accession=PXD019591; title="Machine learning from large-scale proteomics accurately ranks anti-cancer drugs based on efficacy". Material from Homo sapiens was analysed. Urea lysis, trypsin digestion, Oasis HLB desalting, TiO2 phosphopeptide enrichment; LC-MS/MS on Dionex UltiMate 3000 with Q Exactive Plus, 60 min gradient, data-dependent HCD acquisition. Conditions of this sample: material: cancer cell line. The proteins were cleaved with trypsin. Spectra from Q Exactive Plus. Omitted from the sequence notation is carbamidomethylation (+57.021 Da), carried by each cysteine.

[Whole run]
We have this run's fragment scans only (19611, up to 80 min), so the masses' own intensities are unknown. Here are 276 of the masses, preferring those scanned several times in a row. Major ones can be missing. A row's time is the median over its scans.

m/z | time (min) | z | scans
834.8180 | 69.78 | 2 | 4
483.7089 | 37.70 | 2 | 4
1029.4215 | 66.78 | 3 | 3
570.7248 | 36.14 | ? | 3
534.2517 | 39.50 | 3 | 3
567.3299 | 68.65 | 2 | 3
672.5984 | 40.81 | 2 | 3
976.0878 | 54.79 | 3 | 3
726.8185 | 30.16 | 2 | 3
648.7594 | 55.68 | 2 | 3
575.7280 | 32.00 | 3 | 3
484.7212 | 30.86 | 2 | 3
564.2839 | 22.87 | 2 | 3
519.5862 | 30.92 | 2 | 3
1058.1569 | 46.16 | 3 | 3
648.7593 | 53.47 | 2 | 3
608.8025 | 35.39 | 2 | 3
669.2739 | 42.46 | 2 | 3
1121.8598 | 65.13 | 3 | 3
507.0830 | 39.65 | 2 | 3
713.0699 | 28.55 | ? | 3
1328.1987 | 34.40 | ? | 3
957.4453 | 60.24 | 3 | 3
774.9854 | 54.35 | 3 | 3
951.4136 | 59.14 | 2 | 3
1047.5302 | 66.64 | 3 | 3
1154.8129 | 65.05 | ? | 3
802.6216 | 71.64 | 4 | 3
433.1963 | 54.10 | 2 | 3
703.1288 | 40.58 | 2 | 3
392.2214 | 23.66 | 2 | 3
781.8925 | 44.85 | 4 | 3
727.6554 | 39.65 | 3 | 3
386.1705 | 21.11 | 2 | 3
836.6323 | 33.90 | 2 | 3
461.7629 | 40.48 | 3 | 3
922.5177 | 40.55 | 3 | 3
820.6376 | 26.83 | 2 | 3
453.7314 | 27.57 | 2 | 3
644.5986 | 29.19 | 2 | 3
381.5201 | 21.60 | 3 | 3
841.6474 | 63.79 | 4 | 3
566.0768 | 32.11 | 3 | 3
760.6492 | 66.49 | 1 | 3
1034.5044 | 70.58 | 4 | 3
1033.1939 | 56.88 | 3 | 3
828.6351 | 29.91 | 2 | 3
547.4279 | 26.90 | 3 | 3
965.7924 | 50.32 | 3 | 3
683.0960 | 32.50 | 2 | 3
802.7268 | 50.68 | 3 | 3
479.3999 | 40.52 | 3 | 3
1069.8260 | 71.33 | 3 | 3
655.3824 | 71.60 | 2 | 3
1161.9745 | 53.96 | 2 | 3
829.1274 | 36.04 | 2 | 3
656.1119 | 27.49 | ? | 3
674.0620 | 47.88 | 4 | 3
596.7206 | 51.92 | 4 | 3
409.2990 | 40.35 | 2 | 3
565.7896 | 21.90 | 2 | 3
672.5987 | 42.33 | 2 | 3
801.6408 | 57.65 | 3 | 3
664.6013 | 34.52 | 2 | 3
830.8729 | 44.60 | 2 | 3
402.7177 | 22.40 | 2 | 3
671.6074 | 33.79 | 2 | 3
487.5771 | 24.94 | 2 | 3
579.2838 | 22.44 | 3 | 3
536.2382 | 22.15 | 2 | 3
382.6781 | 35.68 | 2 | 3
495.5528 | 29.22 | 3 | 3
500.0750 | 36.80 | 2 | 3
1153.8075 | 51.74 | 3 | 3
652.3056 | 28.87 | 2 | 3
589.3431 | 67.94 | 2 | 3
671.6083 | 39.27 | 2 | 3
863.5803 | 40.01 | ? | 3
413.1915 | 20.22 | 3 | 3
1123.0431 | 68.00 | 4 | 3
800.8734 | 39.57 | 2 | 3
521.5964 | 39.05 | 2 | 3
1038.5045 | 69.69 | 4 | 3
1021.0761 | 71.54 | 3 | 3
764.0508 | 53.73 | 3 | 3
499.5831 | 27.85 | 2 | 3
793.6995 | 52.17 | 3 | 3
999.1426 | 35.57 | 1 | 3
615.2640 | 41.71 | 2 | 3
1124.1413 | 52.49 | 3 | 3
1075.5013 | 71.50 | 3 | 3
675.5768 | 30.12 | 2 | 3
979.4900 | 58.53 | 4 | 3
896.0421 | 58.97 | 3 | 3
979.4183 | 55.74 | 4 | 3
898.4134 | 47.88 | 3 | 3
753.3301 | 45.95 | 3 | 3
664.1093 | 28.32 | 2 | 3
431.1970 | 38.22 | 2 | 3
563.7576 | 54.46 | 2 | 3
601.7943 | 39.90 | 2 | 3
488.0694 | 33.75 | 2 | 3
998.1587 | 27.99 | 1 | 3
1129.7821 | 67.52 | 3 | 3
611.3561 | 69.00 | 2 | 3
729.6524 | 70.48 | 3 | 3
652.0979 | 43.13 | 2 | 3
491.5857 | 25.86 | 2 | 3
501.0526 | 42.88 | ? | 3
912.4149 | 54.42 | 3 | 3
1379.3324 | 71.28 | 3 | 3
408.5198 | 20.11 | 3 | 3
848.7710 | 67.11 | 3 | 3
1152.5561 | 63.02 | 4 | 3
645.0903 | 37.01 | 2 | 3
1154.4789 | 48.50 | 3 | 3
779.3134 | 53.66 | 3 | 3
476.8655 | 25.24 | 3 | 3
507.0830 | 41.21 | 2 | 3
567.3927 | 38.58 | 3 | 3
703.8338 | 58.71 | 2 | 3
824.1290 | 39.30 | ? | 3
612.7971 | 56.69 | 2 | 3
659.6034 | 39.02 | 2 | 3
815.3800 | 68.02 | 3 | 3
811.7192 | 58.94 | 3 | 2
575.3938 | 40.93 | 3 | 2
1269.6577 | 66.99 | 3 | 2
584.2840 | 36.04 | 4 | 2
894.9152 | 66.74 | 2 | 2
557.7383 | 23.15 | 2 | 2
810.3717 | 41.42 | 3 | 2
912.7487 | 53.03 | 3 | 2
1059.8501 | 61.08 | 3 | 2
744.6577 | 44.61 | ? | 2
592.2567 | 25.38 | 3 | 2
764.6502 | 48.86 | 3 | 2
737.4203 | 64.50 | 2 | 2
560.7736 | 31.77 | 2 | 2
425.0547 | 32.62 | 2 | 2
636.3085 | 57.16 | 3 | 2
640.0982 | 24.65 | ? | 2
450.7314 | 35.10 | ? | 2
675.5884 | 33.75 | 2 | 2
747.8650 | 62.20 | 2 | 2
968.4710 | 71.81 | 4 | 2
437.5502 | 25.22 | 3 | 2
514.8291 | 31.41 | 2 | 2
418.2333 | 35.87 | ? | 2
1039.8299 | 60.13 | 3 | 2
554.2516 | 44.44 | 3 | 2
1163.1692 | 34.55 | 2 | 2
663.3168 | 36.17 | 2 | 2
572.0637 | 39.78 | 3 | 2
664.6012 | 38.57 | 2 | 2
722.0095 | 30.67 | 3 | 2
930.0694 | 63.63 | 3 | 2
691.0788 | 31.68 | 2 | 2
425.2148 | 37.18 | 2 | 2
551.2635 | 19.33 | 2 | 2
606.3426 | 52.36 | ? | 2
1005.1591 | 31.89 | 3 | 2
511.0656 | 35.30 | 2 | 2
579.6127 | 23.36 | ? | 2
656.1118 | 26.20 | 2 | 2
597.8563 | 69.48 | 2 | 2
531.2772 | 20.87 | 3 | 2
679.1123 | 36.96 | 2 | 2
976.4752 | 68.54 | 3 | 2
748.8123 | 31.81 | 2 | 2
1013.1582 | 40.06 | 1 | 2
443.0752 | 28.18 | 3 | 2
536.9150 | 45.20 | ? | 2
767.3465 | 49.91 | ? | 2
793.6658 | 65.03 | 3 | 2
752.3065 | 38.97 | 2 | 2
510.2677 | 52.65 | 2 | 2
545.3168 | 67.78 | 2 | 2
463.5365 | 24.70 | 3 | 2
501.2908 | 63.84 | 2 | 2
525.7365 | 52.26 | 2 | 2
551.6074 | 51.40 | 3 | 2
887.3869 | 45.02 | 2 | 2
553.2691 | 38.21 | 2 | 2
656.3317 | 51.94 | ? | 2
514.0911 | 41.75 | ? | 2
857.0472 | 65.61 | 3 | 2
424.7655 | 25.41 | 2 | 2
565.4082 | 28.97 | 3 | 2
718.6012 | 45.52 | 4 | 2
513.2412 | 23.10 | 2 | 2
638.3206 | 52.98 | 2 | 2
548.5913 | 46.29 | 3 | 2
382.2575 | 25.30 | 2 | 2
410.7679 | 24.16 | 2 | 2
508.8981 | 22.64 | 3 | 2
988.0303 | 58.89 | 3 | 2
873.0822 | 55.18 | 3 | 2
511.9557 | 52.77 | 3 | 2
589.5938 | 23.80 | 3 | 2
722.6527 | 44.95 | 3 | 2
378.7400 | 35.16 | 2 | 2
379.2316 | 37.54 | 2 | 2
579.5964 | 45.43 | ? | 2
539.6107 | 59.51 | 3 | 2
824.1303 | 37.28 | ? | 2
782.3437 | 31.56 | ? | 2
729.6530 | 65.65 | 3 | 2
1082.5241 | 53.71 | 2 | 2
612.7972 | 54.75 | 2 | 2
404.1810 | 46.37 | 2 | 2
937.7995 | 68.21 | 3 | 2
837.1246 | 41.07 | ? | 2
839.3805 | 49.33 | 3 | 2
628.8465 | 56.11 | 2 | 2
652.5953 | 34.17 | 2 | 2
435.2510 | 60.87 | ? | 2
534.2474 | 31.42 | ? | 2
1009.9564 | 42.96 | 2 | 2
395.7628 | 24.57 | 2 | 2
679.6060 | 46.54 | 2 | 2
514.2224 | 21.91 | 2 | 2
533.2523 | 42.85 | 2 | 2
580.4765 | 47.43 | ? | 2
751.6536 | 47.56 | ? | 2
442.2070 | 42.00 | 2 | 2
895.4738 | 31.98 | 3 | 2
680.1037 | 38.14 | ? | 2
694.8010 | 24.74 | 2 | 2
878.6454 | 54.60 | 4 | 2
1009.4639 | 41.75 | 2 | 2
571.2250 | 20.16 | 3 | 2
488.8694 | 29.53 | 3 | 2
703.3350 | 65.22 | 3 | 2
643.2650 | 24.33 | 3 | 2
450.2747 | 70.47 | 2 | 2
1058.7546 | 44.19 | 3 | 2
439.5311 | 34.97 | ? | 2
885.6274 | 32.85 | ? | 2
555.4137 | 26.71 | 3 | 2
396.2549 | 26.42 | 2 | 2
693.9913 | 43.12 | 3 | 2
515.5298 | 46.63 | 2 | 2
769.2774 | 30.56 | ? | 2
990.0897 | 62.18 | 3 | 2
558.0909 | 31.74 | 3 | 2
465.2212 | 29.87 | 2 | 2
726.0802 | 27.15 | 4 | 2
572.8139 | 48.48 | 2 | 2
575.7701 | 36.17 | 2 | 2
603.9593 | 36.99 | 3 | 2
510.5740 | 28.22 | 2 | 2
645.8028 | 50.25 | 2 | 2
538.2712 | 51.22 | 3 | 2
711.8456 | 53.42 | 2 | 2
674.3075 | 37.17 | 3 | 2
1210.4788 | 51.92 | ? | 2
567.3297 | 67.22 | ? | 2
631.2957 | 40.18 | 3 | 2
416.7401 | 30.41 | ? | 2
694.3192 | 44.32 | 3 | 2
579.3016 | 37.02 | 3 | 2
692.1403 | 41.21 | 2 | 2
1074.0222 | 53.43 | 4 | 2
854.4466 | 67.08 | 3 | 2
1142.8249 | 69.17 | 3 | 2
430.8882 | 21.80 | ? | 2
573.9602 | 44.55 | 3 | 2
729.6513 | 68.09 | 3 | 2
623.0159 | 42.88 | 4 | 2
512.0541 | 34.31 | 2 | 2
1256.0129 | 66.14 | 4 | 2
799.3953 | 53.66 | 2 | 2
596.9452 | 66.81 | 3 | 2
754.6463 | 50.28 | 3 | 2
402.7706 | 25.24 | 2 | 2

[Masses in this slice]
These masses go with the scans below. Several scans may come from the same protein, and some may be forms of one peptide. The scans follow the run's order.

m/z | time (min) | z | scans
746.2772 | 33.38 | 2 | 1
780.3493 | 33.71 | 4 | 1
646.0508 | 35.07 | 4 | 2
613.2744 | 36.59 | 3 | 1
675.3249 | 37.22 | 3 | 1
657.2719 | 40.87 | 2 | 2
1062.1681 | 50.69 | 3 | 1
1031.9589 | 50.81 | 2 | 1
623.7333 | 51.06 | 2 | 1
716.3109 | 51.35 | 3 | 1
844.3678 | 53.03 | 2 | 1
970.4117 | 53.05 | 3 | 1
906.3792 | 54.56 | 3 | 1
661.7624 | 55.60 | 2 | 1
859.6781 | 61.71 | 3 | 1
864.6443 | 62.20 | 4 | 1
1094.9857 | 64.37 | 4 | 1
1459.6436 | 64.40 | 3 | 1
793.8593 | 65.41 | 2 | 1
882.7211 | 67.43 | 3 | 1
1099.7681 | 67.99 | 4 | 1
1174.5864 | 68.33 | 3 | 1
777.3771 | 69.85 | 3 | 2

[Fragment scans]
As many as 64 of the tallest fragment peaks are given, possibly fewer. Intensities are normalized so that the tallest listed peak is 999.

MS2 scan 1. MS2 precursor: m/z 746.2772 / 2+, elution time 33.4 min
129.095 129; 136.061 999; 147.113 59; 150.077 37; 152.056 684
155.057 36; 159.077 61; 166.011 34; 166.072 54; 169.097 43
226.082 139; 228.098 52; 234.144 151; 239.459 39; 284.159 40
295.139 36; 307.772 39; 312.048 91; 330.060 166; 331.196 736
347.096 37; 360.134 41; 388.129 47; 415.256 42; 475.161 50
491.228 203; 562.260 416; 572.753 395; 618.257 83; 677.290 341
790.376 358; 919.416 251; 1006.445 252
Best match: TGS[Phospho]CSELDACPSK
How sure: near certain
Source protein: Kinesin-like protein KIF13A (KIF13A, Q9H1H9)
Annotated peaks:
129.095 129 "none"; 136.061 999 "none"; 147.113 59 "y1"; 150.077 37 "none"; 152.056 684 "none"
155.057 36 "none"; 159.077 61 "b2"; 166.011 34 "none"; 166.072 54 "none"; 169.097 43 "none"
226.082 139 "none"; 228.098 52 "b3-H3PO4"; 234.144 151 "y2"; 239.459 39 "none"; 284.159 40 "none"
295.139 36 "none"; 307.772 39 "none"; 312.048 91 "none"; 330.060 166 "none"; 331.196 736 "y3"
347.096 37 "none"; 360.134 41 "none"; 388.129 47 "b4-H3PO4"; 415.256 42 "none"; 475.161 50 "b5-H3PO4"
491.228 203 "y4"; 562.260 416 "y5"; 572.753 395 "none"; 618.257 83 "y11-H3PO4^2"; 677.290 341 "y6"
790.376 358 "y7"; 919.416 251 "y8"; 1006.445 252 "y9"

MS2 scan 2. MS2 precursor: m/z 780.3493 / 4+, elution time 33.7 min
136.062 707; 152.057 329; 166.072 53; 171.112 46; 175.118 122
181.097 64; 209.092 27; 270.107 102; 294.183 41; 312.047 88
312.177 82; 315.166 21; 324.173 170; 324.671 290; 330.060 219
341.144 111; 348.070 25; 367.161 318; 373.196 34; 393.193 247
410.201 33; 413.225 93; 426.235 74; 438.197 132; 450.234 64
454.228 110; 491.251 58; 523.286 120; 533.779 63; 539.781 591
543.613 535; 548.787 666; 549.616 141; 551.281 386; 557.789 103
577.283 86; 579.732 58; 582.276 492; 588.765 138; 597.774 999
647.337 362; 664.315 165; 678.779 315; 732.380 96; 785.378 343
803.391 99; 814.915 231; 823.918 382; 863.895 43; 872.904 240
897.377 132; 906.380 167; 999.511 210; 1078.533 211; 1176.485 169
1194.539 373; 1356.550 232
Best match: NSQKHS[Phospho]PTSEPTPPGDALPPVSS[Phospho]PHTHR
How sure: toss-up
Other possibilities: NS[Phospho]QKHSPTSEPTPPGDALPPVSS[Phospho]PHTHR - long shot; NSQKHS[Phospho]PTSEPTPPGDALPPVS[Phospho]SPHTHR - long shot; NSQKHSPTS[Phospho]EPTPPGDALPPVSS[Phospho]PHTHR - long shot
Same sequence; the site is what is uncertain.
Source protein: Epidermal growth factor receptor kinase substrate 8-like protein 2 (EPS8L2, Q9H6S3), if the peptide is right
Annotated peaks (top candidate):
136.062 707 "none"; 152.057 329 "none"; 166.072 53 "none"; 171.112 46 "none"; 175.118 122 "y1"
181.097 64 "none"; 209.092 27 "none"; 270.107 102 "int. PGD"; 294.183 41 "int. PPV"; 312.047 88 "none"
312.177 82 "y2"; 315.166 21 "y5-H2O^2"; 324.173 170 "y5^2"; 324.671 290 "none"; 330.060 219 "none"
341.144 111 "int. PGDA"; 348.070 25 "none"; 367.161 318 "int. PPGD"; 373.196 34 "none"; 393.193 247 "none"
410.201 33 "none"; 413.225 93 "y3"; 426.235 74 "none"; 438.197 132 "int. PPGDA"; 450.234 64 "int. PTPPG"
454.228 110 "int. PGDAL"; 491.251 58 "none"; 523.286 120 "none"; 533.779 63 "none"; 539.781 591 "none"
543.613 535 "none"; 548.787 666 "y10-H3PO4^2"; 549.616 141 "none"; 551.281 386 "int. PPGDAL"; 557.789 103 "none"
577.283 86 "b5-H2O"; 579.732 58 "b10-H2O^2"; 582.276 492 "y16^3"; 588.765 138 "y10-H2O^2"; 597.774 999 "y10^2"
647.337 362 "y5"; 664.315 165 "b6-H3PO4"; 678.779 315 "b12-H2O^2"; 732.380 96 "none"; 785.378 343 "none"
803.391 99 "y7-H3PO4"; 814.915 231 "none"; 823.918 382 "y16-H3PO4^2"; 863.895 43 "y16-H2O^2"; 872.904 240 "y16^2"
897.377 132 "b17-H2O^2"; 906.380 167 "b17^2"; 999.511 210 "y9-H3PO4"; 1078.533 211 "none"; 1176.485 169 "none"
1194.539 373 "y10"; 1356.550 232 "b12-H2O"

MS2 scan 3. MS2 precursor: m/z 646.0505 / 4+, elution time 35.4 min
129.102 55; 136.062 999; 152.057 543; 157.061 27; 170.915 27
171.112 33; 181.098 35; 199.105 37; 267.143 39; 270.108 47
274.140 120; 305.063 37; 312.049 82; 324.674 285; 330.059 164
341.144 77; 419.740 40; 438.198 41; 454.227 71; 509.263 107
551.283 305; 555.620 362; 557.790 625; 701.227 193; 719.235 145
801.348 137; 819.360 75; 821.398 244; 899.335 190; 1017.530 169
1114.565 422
Best match: HS[Phospho]PTSEPTPPGDALPPVSSPHTHR
How sure: very likely
Source protein: Epidermal growth factor receptor kinase substrate 8-like protein 2 (EPS8L2, Q9H6S3)
Annotated peaks:
129.102 55 "none"; 136.062 999 "none"; 152.057 543 "none"; 157.061 27 "none"; 170.915 27 "none"
171.112 33 "none"; 181.098 35 "none"; 199.105 37 "none"; 267.143 39 "none"; 270.108 47 "int. PGD"
274.140 120 "int. VSS"; 305.063 37 "b2"; 312.049 82 "none"; 324.674 285 "none"; 330.059 164 "none"
341.144 77 "int. PGDA"; 419.740 40 "none"; 438.198 41 "int. PPGDA"; 454.227 71 "int. PGDAL"; 509.263 107 "y9^2"
551.283 305 "int. PPGDAL"; 555.620 362 "y16^3"; 557.790 625 "y10^2"; 701.227 193 "b6-H2O"; 719.235 145 "b6"
801.348 137 "none"; 819.360 75 "b8-H3PO4"; 821.398 244 "y7"; 899.335 190 "b8-H2O"; 1017.530 169 "y9"
1114.565 422 "y10"

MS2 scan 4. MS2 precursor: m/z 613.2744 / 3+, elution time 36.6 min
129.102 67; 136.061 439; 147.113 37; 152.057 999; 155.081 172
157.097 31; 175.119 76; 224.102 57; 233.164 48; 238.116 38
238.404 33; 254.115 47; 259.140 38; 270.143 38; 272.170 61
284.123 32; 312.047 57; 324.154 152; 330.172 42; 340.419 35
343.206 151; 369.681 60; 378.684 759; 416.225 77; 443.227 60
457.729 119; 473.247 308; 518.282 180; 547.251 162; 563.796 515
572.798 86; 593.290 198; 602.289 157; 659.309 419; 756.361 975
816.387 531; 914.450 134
Best match: TPAPPEPGS[Phospho]PAPGEGPSGR
How sure: near certain
Source protein: TCF3 fusion partner (TFPT, P0C1Z6)
Annotated peaks:
129.102 67 "none"; 136.061 439 "none"; 147.113 37 "none"; 152.057 999 "none"; 155.081 172 "int. PG"
157.097 31 "none"; 175.119 76 "y1"; 224.102 57 "none"; 233.164 48 "none"; 238.116 38 "none"
238.404 33 "none"; 254.115 47 "none"; 259.140 38 "none"; 270.143 38 "b3"; 272.170 61 "none"
284.123 32 "int. EPG"; 312.047 57 "none"; 324.154 152 "int. PPE"; 330.172 42 "none"; 340.419 35 "none"
343.206 151 "none"; 369.681 60 "y8-H2O^2"; 378.684 759 "y8^2"; 416.225 77 "y4"; 443.227 60 "none"
457.729 119 "none"; 473.247 308 "y5"; 518.282 180 "none"; 547.251 162 "none"; 563.796 515 "none"
572.798 86 "none"; 593.290 198 "b6"; 602.289 157 "y6"; 659.309 419 "y7"; 756.361 975 "y8"
816.387 531 "b9-H3PO4"; 914.450 134 "none"

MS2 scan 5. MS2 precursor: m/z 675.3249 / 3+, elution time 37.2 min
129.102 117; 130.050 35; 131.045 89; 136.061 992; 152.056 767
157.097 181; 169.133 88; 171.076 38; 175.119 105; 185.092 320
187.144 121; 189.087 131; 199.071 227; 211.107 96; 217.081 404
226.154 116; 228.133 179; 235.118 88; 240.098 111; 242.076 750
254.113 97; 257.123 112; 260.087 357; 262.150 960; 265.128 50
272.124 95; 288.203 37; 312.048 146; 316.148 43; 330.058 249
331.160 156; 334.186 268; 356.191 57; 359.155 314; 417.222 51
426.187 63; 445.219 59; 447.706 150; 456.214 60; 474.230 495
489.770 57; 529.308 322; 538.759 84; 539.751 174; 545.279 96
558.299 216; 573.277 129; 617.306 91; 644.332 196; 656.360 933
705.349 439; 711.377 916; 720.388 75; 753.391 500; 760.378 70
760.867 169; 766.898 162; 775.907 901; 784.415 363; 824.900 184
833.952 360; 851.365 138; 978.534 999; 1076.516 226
Best match: [Gln->pyro-Glu]-QSSAVSSALALGPRY[Phospho]PNSR
How sure: toss-up
Other possibilities: [Gln->pyro-Glu]-QSS[Phospho]AVSSALALGPRYPNSR - long shot
Same sequence; the site is what is uncertain.
Source protein: Isoform 4 of Armadillo repeat-containing protein 5 (ARMC5, Q96C12-4), if the peptide is right
Annotated peaks (top candidate):
129.102 117 "none"; 130.050 35 "none"; 131.045 89 "none"; 136.061 992 "none"; 152.056 767 "none"
157.097 181 "none"; 169.133 88 "none"; 171.076 38 "a2"; 175.119 105 "y1"; 185.092 320 "none"
187.144 121 "none"; 189.087 131 "none"; 199.071 227 "b2"; 211.107 96 "none"; 217.081 404 "none"
226.154 116 "none"; 228.133 179 "none"; 235.118 88 "none"; 240.098 111 "none"; 242.076 750 "none"
254.113 97 "none"; 257.123 112 "none"; 260.087 357 "none"; 262.150 960 "y2"; 265.128 50 "none"
272.124 95 "none"; 288.203 37 "none"; 312.048 146 "none"; 316.148 43 "none"; 330.058 249 "none"
331.160 156 "none"; 334.186 268 "none"; 356.191 57 "none"; 359.155 314 "none"; 417.222 51 "none"
426.187 63 "none"; 445.219 59 "none"; 447.706 150 "none"; 456.214 60 "none"; 474.230 495 "none"
489.770 57 "none"; 529.308 322 "none"; 538.759 84 "none"; 539.751 174 "none"; 545.279 96 "none"
558.299 216 "none"; 573.277 129 "none"; 617.306 91 "none"; 644.332 196 "none"; 656.360 933 "none"
705.349 439 "none"; 711.377 916 "none"; 720.388 75 "none"; 753.391 500 "none"; 760.378 70 "none"
760.867 169 "none"; 766.898 162 "none"; 775.907 901 "none"; 784.415 363 "none"; 824.900 184 "none"
833.952 360 "none"; 851.365 138 "none"; 978.534 999 "none"; 1076.516 226 "none"

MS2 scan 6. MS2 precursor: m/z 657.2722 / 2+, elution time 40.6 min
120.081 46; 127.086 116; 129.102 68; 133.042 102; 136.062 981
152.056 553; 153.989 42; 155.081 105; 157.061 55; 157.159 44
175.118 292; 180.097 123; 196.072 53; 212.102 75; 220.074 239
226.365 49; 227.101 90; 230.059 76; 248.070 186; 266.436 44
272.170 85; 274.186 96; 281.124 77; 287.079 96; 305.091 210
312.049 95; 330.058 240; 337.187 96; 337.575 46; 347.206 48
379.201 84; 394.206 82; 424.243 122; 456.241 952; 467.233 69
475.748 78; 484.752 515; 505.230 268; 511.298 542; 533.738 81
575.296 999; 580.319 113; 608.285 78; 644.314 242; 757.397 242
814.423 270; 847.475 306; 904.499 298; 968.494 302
Best match: CSGPGLS[Phospho]PGM[Oxidation]VR
How sure: near certain
Source protein: Filamin-A (FLNA, P21333)
Annotated peaks:
120.081 46 "none"; 127.086 116 "int. GP-CO"; 129.102 68 "none"; 133.042 102 "a1"; 136.062 981 "none"
152.056 553 "none"; 153.989 42 "none"; 155.081 105 "int. GP"; 157.061 55 "none"; 157.159 44 "none"
175.118 292 "y1"; 180.097 123 "none"; 196.072 53 "none"; 212.102 75 "int. GPG"; 220.074 239 "a2"
226.365 49 "none"; 227.101 90 "none"; 230.059 76 "b2-H2O"; 248.070 186 "b2"; 266.436 44 "none"
272.170 85 "none"; 274.186 96 "y2"; 281.124 77 "none"; 287.079 96 "b3-H2O"; 305.091 210 "b3"
312.049 95 "none"; 330.058 240 "none"; 337.187 96 "none"; 337.575 46 "none"; 347.206 48 "none"
379.201 84 "y7-H3PO4^2"; 394.206 82 "none"; 424.243 122 "none"; 456.241 952 "y9-H3PO4^2"; 467.233 69 "none"
475.748 78 "none"; 484.752 515 "y10-H3PO4^2"; 505.230 268 "y9^2"; 511.298 542 "y5-CH4SO"; 533.738 81 "y10^2"
575.296 999 "y5"; 580.319 113 "none"; 608.285 78 "precursor-H3PO4^2"; 644.314 242 "y6-H3PO4"; 757.397 242 "y7-H3PO4"
814.423 270 "y8-H3PO4"; 847.475 306 "none"; 904.499 298 "none"; 968.494 302 "y10-H3PO4"

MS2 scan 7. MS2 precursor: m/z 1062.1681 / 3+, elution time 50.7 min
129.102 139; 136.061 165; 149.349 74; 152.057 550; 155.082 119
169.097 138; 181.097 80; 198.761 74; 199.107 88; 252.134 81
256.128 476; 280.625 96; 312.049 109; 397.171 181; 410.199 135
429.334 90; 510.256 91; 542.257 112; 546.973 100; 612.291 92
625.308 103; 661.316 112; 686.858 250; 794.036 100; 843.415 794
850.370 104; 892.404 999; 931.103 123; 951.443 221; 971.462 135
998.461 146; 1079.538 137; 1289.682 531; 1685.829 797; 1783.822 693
Best match: ATTPASTANSDVATIPTDT[Phospho]PLKEENEGFVK
How sure: toss-up
Source protein: C-Jun-amino-terminal kinase-interacting protein 4 (SPAG9, O60271), if the peptide is right
Annotated peaks:
129.102 139 "y1-H2O"; 136.061 165 "none"; 149.349 74 "none"; 152.057 550 "none"; 155.082 119 "b2-H2O"
169.097 138 "int. PA"; 181.097 80 "int. TP-H2O"; 198.761 74 "none"; 199.107 88 "int. TP"; 252.134 81 "none"
256.128 476 "b3-H2O"; 280.625 96 "none"; 312.049 109 "none"; 397.171 181 "none"; 410.199 135 "none"
429.334 90 "none"; 510.256 91 "none"; 542.257 112 "int. PASTAN"; 546.973 100 "none"; 612.291 92 "b7-H2O"
625.308 103 "none"; 661.316 112 "none"; 686.858 250 "y12-H3PO4^2"; 794.036 100 "none"; 843.415 794 "y15-H3PO4^2"
850.370 104 "none"; 892.404 999 "y15^2"; 931.103 123 "none"; 951.443 221 "y8"; 971.462 135 "none"
998.461 146 "none"; 1079.538 137 "y9"; 1289.682 531 "y11"; 1685.829 797 "y15-H3PO4"; 1783.822 693 "y15"

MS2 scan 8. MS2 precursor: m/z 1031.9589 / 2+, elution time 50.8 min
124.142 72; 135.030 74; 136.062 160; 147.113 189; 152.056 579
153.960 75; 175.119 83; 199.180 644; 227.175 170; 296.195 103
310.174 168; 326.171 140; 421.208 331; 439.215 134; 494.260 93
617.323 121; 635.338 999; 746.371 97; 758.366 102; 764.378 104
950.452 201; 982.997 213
Best match: LLESSLS[Phospho]SSEGEEPVEYK
How sure: long shot
Other possibilities: LLESSLSS[Phospho]SEGEEPVEYK - long shot; LLESS[Phospho]LSSSEGEEPVEYK - long shot; LLESSLSSS[Phospho]EGEEPVEYK - long shot
Same sequence; the site is what is uncertain.
Source protein: Integrin alpha-5 (ITGA5, P08648), if the peptide is right
Annotated peaks (top candidate):
124.142 72 "none"; 135.030 74 "none"; 136.062 160 "none"; 147.113 189 "y1"; 152.056 579 "none"
153.960 75 "none"; 175.119 83 "none"; 199.180 644 "a2"; 227.175 170 "b2"; 296.195 103 "none"
310.174 168 "y2"; 326.171 140 "int. EPV"; 421.208 331 "y3-H2O"; 439.215 134 "y3"; 494.260 93 "none"
617.323 121 "y5-H2O"; 635.338 999 "y5"; 746.371 97 "y6-H2O"; 758.366 102 "none"; 764.378 104 "y6"
950.452 201 "y8"; 982.997 213 "none"

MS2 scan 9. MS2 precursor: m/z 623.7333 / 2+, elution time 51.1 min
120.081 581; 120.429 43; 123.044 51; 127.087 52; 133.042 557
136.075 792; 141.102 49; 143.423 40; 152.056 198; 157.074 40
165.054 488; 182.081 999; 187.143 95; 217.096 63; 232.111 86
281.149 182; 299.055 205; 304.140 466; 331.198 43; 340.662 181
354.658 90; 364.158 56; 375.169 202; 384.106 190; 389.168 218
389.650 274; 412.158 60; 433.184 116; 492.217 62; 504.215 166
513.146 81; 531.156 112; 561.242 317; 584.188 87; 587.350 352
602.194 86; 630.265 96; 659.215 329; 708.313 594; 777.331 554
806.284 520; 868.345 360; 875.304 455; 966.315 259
Best match: S[Phospho]PHEAGFCVY
How sure: near certain
Source protein: RNA-binding protein 12 (RBM12, Q9NTZ6)
Annotated peaks:
120.081 581 "F immonium"; 120.429 43 "none"; 123.044 51 "none"; 127.087 52 "none"; 133.042 557 "C(cam) immonium"
136.075 792 "Y immonium"; 141.102 49 "none"; 143.423 40 "none"; 152.056 198 "none"; 157.074 40 "none"
165.054 488 "none"; 182.081 999 "y1"; 187.143 95 "none"; 217.096 63 "none"; 232.111 86 "none"
281.149 182 "y2"; 299.055 205 "none"; 304.140 466 "b3-H3PO4"; 331.198 43 "none"; 340.662 181 "none"
354.658 90 "b7-H3PO4^2"; 364.158 56 "int. PHE"; 375.169 202 "none"; 384.106 190 "b3-H2O"; 389.168 218 "none"
389.650 274 "none"; 412.158 60 "none"; 433.184 116 "b4-H3PO4"; 492.217 62 "int. PHEAG"; 504.215 166 "b5-H3PO4"
513.146 81 "b4-H2O"; 531.156 112 "b4"; 561.242 317 "b6-H3PO4"; 584.188 87 "b5-H2O"; 587.350 352 "none"
602.194 86 "b5"; 630.265 96 "none"; 659.215 329 "b6"; 708.313 594 "b7-H3PO4"; 777.331 554 "none"
806.284 520 "b7"; 868.345 360 "b8-H3PO4"; 875.304 455 "none"; 966.315 259 "b8"

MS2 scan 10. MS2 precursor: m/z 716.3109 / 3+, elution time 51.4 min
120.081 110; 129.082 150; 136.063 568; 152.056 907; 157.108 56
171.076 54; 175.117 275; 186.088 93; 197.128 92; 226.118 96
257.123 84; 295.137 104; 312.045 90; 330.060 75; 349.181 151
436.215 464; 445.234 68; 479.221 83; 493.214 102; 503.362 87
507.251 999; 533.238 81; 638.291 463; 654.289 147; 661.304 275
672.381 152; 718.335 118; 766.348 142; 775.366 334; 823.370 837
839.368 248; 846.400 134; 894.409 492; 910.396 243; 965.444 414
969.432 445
Best match: AM[Oxidation]TLS[Phospho]PQEEVAAGQMASSSR
How sure: likely
Other possibilities: AM[Oxidation]T[Phospho]LSPQEEVAAGQMASSSR - long shot
Same sequence; the site is what is uncertain.
Source protein: Transforming acidic coiled-coil-containing protein 3 (TACC3, Q9Y6A5)
Annotated peaks (top candidate):
120.081 110 "none"; 129.082 150 "none"; 136.063 568 "none"; 152.056 907 "none"; 157.108 56 "y1-H2O"
171.076 54 "none"; 175.117 275 "y1"; 186.088 93 "int. GQ"; 197.128 92 "none"; 226.118 96 "int. PQ"
257.123 84 "int. AGQ"; 295.137 104 "none"; 312.045 90 "none"; 330.060 75 "none"; 349.181 151 "y3"
436.215 464 "y4"; 445.234 68 "none"; 479.221 83 "none"; 493.214 102 "none"; 503.362 87 "none"
507.251 999 "y5"; 533.238 81 "none"; 638.291 463 "y6"; 654.289 147 "none"; 661.304 275 "none"
672.381 152 "none"; 718.335 118 "none"; 766.348 142 "y7"; 775.366 334 "none"; 823.370 837 "y8"
839.368 248 "none"; 846.400 134 "none"; 894.409 492 "y9"; 910.396 243 "none"; 965.444 414 "y10"
969.432 445 "none"

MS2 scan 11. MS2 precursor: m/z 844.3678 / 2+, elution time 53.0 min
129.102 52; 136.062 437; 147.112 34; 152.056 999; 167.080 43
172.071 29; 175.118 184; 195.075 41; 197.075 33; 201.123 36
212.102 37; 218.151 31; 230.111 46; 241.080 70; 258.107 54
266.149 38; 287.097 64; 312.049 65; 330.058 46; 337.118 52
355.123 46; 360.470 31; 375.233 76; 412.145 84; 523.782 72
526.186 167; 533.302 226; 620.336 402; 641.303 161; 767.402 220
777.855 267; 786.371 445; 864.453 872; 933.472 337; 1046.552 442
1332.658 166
Best match: QENGDLS[Phospho]PFSGTSLR
How sure: near certain
Source protein: Isoform 2 of 1-phosphatidylinositol 4,5-bisphosphate phosphodiesterase gamma-1 (PLCG1, P19174-2)
Annotated peaks:
129.102 52 "none"; 136.062 437 "none"; 147.112 34 "none"; 152.056 999 "none"; 167.080 43 "none"
172.071 29 "int. NG"; 175.118 184 "y1"; 195.075 41 "none"; 197.075 33 "none"; 201.123 36 "int. SL"
212.102 37 "none"; 218.151 31 "none"; 230.111 46 "a2"; 241.080 70 "b2-NH3"; 258.107 54 "b2"
266.149 38 "none"; 287.097 64 "int. NGD"; 312.049 65 "none"; 330.058 46 "none"; 337.118 52 "none"
355.123 46 "b3-NH3"; 360.470 31 "none"; 375.233 76 "y3"; 412.145 84 "b4-NH3"; 523.782 72 "y10-H3PO4^2"
526.186 167 "b5-H2O"; 533.302 226 "y5"; 620.336 402 "y6"; 641.303 161 "none"; 767.402 220 "y7"
777.855 267 "none"; 786.371 445 "none"; 864.453 872 "y8"; 933.472 337 "y9-H3PO4"; 1046.552 442 "y10-H3PO4"
1332.658 166 "y13-H3PO4"

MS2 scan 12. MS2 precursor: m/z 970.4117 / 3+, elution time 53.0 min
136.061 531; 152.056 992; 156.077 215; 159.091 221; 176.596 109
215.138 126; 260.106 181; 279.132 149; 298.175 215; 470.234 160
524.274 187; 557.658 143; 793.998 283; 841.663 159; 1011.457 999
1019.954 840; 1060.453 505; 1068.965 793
Best match: no confident match

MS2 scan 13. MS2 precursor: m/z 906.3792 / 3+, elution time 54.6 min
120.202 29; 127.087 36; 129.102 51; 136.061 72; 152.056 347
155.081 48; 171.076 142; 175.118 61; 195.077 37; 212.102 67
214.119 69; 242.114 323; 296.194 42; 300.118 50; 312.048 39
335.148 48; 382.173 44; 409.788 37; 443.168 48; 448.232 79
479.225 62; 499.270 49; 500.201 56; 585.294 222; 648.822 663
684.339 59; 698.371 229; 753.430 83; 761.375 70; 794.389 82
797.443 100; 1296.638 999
Best match: [Acetyl]-AGAAS[Phospho]PCANGCGPGAPSDAEVLHLCR
How sure: near certain
Source protein: Isoform 2 of 1-phosphatidylinositol 4,5-bisphosphate phosphodiesterase gamma-1 (PLCG1, P19174-2) (or a close relative)
Annotated peaks:
120.202 29 "none"; 127.087 36 "int. GP-CO"; 129.102 51 "none"; 136.061 72 "none"; 152.056 347 "none"
155.081 48 "int. GP"; 171.076 142 "b2"; 175.118 61 "y1"; 195.077 37 "none"; 212.102 67 "int. GPG"
214.119 69 "a3"; 242.114 323 "b3"; 296.194 42 "none"; 300.118 50 "int. PSD"; 312.048 39 "none"
335.148 48 "y2"; 382.173 44 "b5-H3PO4"; 409.788 37 "none"; 443.168 48 "int. PCAN"; 448.232 79 "y3"
479.225 62 "b6-H3PO4"; 499.270 49 "y8^2"; 500.201 56 "int. PSDAE"; 585.294 222 "y4"; 648.822 663 "y11^2"
684.339 59 "y12^2"; 698.371 229 "y5"; 753.430 83 "none"; 761.375 70 "y14^2"; 794.389 82 "none"
797.443 100 "y6"; 1296.638 999 "y11"

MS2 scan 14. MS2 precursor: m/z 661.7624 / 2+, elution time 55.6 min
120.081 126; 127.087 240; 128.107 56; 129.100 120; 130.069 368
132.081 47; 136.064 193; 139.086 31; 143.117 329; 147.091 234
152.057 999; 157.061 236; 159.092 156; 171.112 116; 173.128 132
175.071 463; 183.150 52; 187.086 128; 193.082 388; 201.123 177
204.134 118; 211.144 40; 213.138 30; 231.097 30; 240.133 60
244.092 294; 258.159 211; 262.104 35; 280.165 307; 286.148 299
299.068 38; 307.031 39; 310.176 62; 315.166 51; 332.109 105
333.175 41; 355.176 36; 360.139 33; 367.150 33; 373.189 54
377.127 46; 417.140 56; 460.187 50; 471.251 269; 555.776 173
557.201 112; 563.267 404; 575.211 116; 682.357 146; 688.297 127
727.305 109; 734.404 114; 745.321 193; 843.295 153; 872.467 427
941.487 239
Best match: GLSAS[Phospho]TMDLSSSS
How sure: toss-up
Other possibilities: GLSAST[Phospho]MDLSSSS - long shot; GLS[Phospho]ASTMDLSSSS - long shot
Same sequence; the site is what is uncertain.
Source protein: Kinesin light chain 4 (KLC4, Q9NSK0)
Annotated peaks (top candidate):
120.081 126 "none"; 127.087 240 "none"; 128.107 56 "none"; 129.100 120 "none"; 130.069 368 "none"
132.081 47 "none"; 136.064 193 "none"; 139.086 31 "none"; 143.117 329 "a2"; 147.091 234 "none"
152.057 999 "none"; 157.061 236 "none"; 159.092 156 "none"; 171.112 116 "b2"; 173.128 132 "none"
175.071 463 "y2-H2O"; 183.150 52 "none"; 187.086 128 "none"; 193.082 388 "y2"; 201.123 177 "none"
204.134 118 "none"; 211.144 40 "none"; 213.138 30 "none"; 231.097 30 "none"; 240.133 60 "b3-H2O"
244.092 294 "none"; 258.159 211 "none"; 262.104 35 "y3-H2O"; 280.165 307 "none"; 286.148 299 "none"
299.068 38 "none"; 307.031 39 "none"; 310.176 62 "none"; 315.166 51 "none"; 332.109 105 "none"
333.175 41 "none"; 355.176 36 "none"; 360.139 33 "none"; 367.150 33 "y4"; 373.189 54 "none"
377.127 46 "none"; 417.140 56 "none"; 460.187 50 "none"; 471.251 269 "none"; 555.776 173 "none"
557.201 112 "none"; 563.267 404 "none"; 575.211 116 "none"; 682.357 146 "none"; 688.297 127 "none"
727.305 109 "none"; 734.404 114 "none"; 745.321 193 "b8-H3PO4"; 843.295 153 "b8"; 872.467 427 "none"
941.487 239 "none"

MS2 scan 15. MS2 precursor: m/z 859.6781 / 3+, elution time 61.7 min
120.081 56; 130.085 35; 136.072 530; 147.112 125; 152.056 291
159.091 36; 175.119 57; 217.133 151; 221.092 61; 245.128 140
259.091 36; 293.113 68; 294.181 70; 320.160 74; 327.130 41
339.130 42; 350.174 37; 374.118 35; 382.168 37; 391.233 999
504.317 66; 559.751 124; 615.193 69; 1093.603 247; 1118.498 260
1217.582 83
Best match: YGVYEDENYEVGS[Phospho]DDEEIPFK
How sure: very likely
Source protein: E3 ubiquitin-protein ligase RNF113A (RNF113A, O15541)
Annotated peaks:
120.081 56 "F immonium"; 130.085 35 "y1-NH3"; 136.072 530 "none"; 147.112 125 "y1"; 152.056 291 "none"
159.091 36 "none"; 175.119 57 "none"; 217.133 151 "int. PF-CO"; 221.092 61 "b2"; 245.128 140 "int. PF"
259.091 36 "int. EE"; 293.113 68 "int. YE"; 294.181 70 "y2"; 320.160 74 "b3"; 327.130 41 "none"
339.130 42 "none"; 350.174 37 "none"; 374.118 35 "int. EDE"; 382.168 37 "none"; 391.233 999 "y3"
504.317 66 "y4"; 559.751 124 "y10-H3PO4^2"; 615.193 69 "none"; 1093.603 247 "none"; 1118.498 260 "y10-H3PO4"
1217.582 83 "none"

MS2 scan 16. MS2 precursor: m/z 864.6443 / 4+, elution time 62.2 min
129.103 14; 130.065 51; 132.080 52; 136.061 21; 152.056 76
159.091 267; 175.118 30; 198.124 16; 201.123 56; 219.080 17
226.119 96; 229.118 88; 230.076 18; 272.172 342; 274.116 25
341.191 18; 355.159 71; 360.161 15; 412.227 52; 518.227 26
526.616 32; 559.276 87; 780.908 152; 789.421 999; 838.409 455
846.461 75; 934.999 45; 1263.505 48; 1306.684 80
Best match: VEMGTSSQNDVDMSWIPQETLNQINKAS[Phospho]PR
How sure: very likely
Source protein: Translocon-associated protein subunit alpha (SSR1, P43307)
Annotated peaks:
129.103 14 "none"; 130.065 51 "none"; 132.080 52 "none"; 136.061 21 "none"; 152.056 76 "none"
159.091 267 "W immonium"; 175.118 30 "y1"; 198.124 16 "int. PQ-CO"; 201.123 56 "a2"; 219.080 17 "int. MS"
226.119 96 "int. PQ"; 229.118 88 "b2"; 230.076 18 "int. ND"; 272.172 342 "y2"; 274.116 25 "int. SW"
341.191 18 "y3-H3PO4"; 355.159 71 "int. PQE"; 360.161 15 "b3"; 412.227 52 "y4-H3PO4"; 518.227 26 "b5"
526.616 32 "none"; 559.276 87 "y14^3"; 780.908 152 "none"; 789.421 999 "y14-H3PO4^2"; 838.409 455 "y14^2"
846.461 75 "none"; 934.999 45 "none"; 1263.505 48 "b12"; 1306.684 80 "none"

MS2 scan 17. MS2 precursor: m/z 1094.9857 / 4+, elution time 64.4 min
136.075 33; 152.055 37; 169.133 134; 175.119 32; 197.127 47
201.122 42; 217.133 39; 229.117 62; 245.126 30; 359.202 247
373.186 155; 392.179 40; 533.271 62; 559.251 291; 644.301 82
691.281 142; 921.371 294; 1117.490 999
Best match: VEYTPYEEGLHSVDVTYDGSPVPSS[Phospho]PFQVPVTEGCDPSR
How sure: long shot
Other possibilities: VEYTPYEEGLHSVDVTYDGS[Phospho]PVPSSPFQVPVTEGCDPSR - long shot; VEYT[Phospho]PYEEGLHSVDVTYDGSPVPSSPFQVPVTEGCDPSR - long shot
Same sequence; the site is what is uncertain.
Source protein: Filamin-A (FLNA, P21333), if the peptide is right
Annotated peaks (top candidate):
136.075 33 "Y immonium"; 152.055 37 "none"; 169.133 134 "int. PV-CO"; 175.119 32 "y1"; 197.127 47 "int. PV"
201.122 42 "a2"; 217.133 39 "none"; 229.117 62 "b2"; 245.126 30 "y2-NH3"; 359.202 247 "y3"
373.186 155 "int. PFQ"; 392.179 40 "b3"; 533.271 62 "none"; 559.251 291 "y10^2"; 644.301 82 "none"
691.281 142 "y6"; 921.371 294 "y8"; 1117.490 999 "y10"

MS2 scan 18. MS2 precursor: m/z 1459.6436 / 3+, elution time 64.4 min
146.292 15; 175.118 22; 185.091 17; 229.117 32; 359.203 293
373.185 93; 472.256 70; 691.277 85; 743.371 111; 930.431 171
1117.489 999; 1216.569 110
Best match: VEYTPYEEGLHSVDVTYDGS[Phospho]PVPSSPFQVPVTEGCDPSR
How sure: long shot
Other possibilities: VEYT[Phospho]PYEEGLHSVDVTYDGSPVPSSPFQVPVTEGCDPSR - long shot; VEYTPYEEGLHS[Phospho]VDVTYDGSPVPSSPFQVPVTEGCDPSR - long shot
Same sequence; the site is what is uncertain.
Source protein: Filamin-A (FLNA, P21333), if the peptide is right
Annotated peaks (top candidate):
146.292 15 "none"; 175.118 22 "y1"; 185.091 17 "int. PS"; 229.117 32 "b2"; 359.203 293 "y3"
373.185 93 "int. PFQ"; 472.256 70 "int. PFQV"; 691.277 85 "y6"; 743.371 111 "none"; 930.431 171 "y17^2"
1117.489 999 "y10"; 1216.569 110 "y11"

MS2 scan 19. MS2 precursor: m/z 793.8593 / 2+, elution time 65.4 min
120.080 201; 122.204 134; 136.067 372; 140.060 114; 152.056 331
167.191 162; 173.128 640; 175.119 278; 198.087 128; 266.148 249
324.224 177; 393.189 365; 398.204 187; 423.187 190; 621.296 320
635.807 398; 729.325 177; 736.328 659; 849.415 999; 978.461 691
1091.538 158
Best match: TVQS[Phospho]LEIDLDSMR
How sure: likely
Other possibilities: T[Phospho]VQSLEIDLDSMR - long shot
Same sequence; the site is what is uncertain.
Source protein: Keratin, type I cytoskeletal 18 (KRT18, P05783) (or a close relative)
Annotated peaks (top candidate):
120.080 201 "none"; 122.204 134 "none"; 136.067 372 "none"; 140.060 114 "none"; 152.056 331 "none"
167.191 162 "none"; 173.128 640 "a2"; 175.119 278 "y1"; 198.087 128 "none"; 266.148 249 "none"
324.224 177 "none"; 393.189 365 "y3"; 398.204 187 "b4-H3PO4"; 423.187 190 "none"; 621.296 320 "y5"
635.807 398 "none"; 729.325 177 "none"; 736.328 659 "y6"; 849.415 999 "y7"; 978.461 691 "y8"
1091.538 158 "y9"

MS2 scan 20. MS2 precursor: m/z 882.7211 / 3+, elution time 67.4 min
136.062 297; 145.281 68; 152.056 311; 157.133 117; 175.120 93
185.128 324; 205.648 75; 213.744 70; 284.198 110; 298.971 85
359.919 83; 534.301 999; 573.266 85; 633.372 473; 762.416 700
Best match: ALVLELCCNDES[Phospho]GEDVEVPYVR
How sure: very likely
Source protein: Ubiquitin-like modifier-activating enzyme 1 (UBA1, P22314)
Annotated peaks:
136.062 297 "none"; 145.281 68 "none"; 152.056 311 "none"; 157.133 117 "a2"; 175.120 93 "y1"
185.128 324 "b2"; 205.648 75 "none"; 213.744 70 "none"; 284.198 110 "b3"; 298.971 85 "none"
359.919 83 "none"; 534.301 999 "y4"; 573.266 85 "y10-NH3^2"; 633.372 473 "y5"; 762.416 700 "y6"

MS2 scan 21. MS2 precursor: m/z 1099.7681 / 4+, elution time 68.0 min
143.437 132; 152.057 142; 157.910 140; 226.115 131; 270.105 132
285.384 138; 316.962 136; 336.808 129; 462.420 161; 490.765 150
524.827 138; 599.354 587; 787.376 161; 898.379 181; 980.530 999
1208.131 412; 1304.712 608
Best match: S[Phospho]PGVEWEMPLATDSPTSDPTEVVNGISSQPQVPFHPNLQK
How sure: long shot
Other possibilities: SPGVEWEMPLATDS[Phospho]PTSDPTEVVNGISSQPQVPFHPNLQK - long shot
Same sequence; the site is what is uncertain.
Source protein: Dynamin-binding protein (DNMBP, Q6XZF7), if the peptide is right
Annotated peaks (top candidate):
143.437 132 "none"; 152.057 142 "none"; 157.910 140 "none"; 226.115 131 "none"; 270.105 132 "none"
285.384 138 "none"; 316.962 136 "none"; 336.808 129 "none"; 462.420 161 "none"; 490.765 150 "y8^2"
524.827 138 "none"; 599.354 587 "y5"; 787.376 161 "none"; 898.379 181 "b8-H3PO4"; 980.530 999 "y8"
1208.131 412 "none"; 1304.712 608 "y11"

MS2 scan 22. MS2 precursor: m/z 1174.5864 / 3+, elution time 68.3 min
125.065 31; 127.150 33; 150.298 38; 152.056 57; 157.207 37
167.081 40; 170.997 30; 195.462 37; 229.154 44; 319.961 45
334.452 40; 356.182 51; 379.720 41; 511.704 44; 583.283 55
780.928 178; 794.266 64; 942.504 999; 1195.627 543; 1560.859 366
Best match: GGTLGGGTLGPPS[Phospho]PPGAPSPPEPGGEIELVFRPHPL
How sure: toss-up
Other possibilities: GGT[Phospho]LGGGTLGPPSPPGAPSPPEPGGEIELVFRPHPL - long shot; GGTLGGGT[Phospho]LGPPSPPGAPSPPEPGGEIELVFRPHPL - long shot
Same sequence; the site is what is uncertain.
Source protein: E3 ubiquitin-protein ligase RING1 (RING1, Q06587), if the peptide is right
Annotated peaks (top candidate):
125.065 31 "none"; 127.150 33 "none"; 150.298 38 "none"; 152.056 57 "none"; 157.207 37 "none"
167.081 40 "none"; 170.997 30 "none"; 195.462 37 "none"; 229.154 44 "y2"; 319.961 45 "none"
334.452 40 "none"; 356.182 51 "none"; 379.720 41 "none"; 511.704 44 "none"; 583.283 55 "b8-H2O"
780.928 178 "y14^2"; 794.266 64 "none"; 942.504 999 "y17^2"; 1195.627 543 "y23^2"; 1560.859 366 "y14"

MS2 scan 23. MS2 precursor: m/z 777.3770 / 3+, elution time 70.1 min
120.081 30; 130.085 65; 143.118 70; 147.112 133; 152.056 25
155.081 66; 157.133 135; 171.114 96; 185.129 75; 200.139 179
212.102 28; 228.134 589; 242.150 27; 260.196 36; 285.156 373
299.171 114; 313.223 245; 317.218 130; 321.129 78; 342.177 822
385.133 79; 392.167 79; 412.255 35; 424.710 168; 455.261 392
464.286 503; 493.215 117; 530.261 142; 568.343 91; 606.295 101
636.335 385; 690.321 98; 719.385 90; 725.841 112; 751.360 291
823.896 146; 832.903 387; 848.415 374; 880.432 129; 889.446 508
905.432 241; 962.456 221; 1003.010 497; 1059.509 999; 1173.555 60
Best match: not identified

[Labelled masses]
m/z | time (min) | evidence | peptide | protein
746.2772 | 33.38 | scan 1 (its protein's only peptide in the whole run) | TGS[Phospho]CSELDACPSK | KIF13A (rests on one peptide)
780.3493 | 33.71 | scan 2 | NSQKHS[Phospho]PTSEPTPPGDALPPVSS[Phospho]PHTHR (only a guess) | EPS8L2, if the peptide is right
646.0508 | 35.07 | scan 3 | HS[Phospho]PTSEPTPPGDALPPVSSPHTHR | EPS8L2
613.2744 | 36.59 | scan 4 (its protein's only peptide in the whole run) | TPAPPEPGS[Phospho]PAPGEGPSGR | TFPT (rests on one peptide)
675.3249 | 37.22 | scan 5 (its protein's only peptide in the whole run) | [Gln->pyro-Glu]-QSSAVSSALALGPRY[Phospho]PNSR (only a guess) | ARMC5, if the peptide is right (rests on one peptide)
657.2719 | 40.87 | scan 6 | CSGPGLS[Phospho]PGM[Oxidation]VR | FLNA
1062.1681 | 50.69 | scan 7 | ATTPASTANSDVATIPTDT[Phospho]PLKEENEGFVK (uncertain) | SPAG9, if the peptide is right
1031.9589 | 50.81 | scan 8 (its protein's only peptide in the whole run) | LLESSLS[Phospho]SSEGEEPVEYK (only a guess) | ITGA5, if the peptide is right (rests on one peptide)
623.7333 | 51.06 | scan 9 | S[Phospho]PHEAGFCVY | RBM12
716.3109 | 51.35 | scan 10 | AM[Oxidation]TLS[Phospho]PQEEVAAGQMASSSR (site uncertain) | TACC3
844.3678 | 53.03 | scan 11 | QENGDLS[Phospho]PFSGTSLR | PLCG1
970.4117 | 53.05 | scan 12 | unassigned | -
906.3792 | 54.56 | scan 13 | [Acetyl]-AGAAS[Phospho]PCANGCGPGAPSDAEVLHLCR | PLCG1 (or a close relative)
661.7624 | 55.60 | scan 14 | GLSAS[Phospho]TMDLSSSS (site uncertain) | KLC4
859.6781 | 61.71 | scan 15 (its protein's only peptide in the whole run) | YGVYEDENYEVGS[Phospho]DDEEIPFK | RNF113A (rests on one peptide)
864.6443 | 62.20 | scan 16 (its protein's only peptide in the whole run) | VEMGTSSQNDVDMSWIPQETLNQINKAS[Phospho]PR | SSR1 (rests on one peptide)
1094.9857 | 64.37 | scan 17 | VEYTPYEEGLHSVDVTYDGSPVPSS[Phospho]PFQVPVTEGCDPSR (only a guess) | FLNA, if the peptide is right
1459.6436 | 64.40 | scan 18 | VEYTPYEEGLHSVDVTYDGS[Phospho]PVPSSPFQVPVTEGCDPSR (only a guess) | FLNA, if the peptide is right
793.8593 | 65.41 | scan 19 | TVQS[Phospho]LEIDLDSMR (site uncertain) | KRT18 (or a close relative)
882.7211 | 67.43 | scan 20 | ALVLELCCNDES[Phospho]GEDVEVPYVR | UBA1
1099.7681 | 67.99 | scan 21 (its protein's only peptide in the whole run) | S[Phospho]PGVEWEMPLATDSPTSDPTEVVNGISSQPQVPFHPNLQK (only a guess) | DNMBP, if the peptide is right (rests on one peptide)
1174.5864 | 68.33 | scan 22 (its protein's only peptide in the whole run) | GGTLGGGTLGPPS[Phospho]PPGAPSPPEPGGEIELVFRPHPL (only a guess) | RING1, if the peptide is right (rests on one peptide)
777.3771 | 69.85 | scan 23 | unassigned | -

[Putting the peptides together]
- Scans 11 and 13: 2 peptides of Isoform 2 of 1-phosphatidylinositol 4,5-bisphosphate phosphodiesterase gamma-1 (PLCG1, P19174-2). These scans cover residues 2-27 and 1216-1230 of its 1291 residues. 1 of the peptides could also come from a close relative.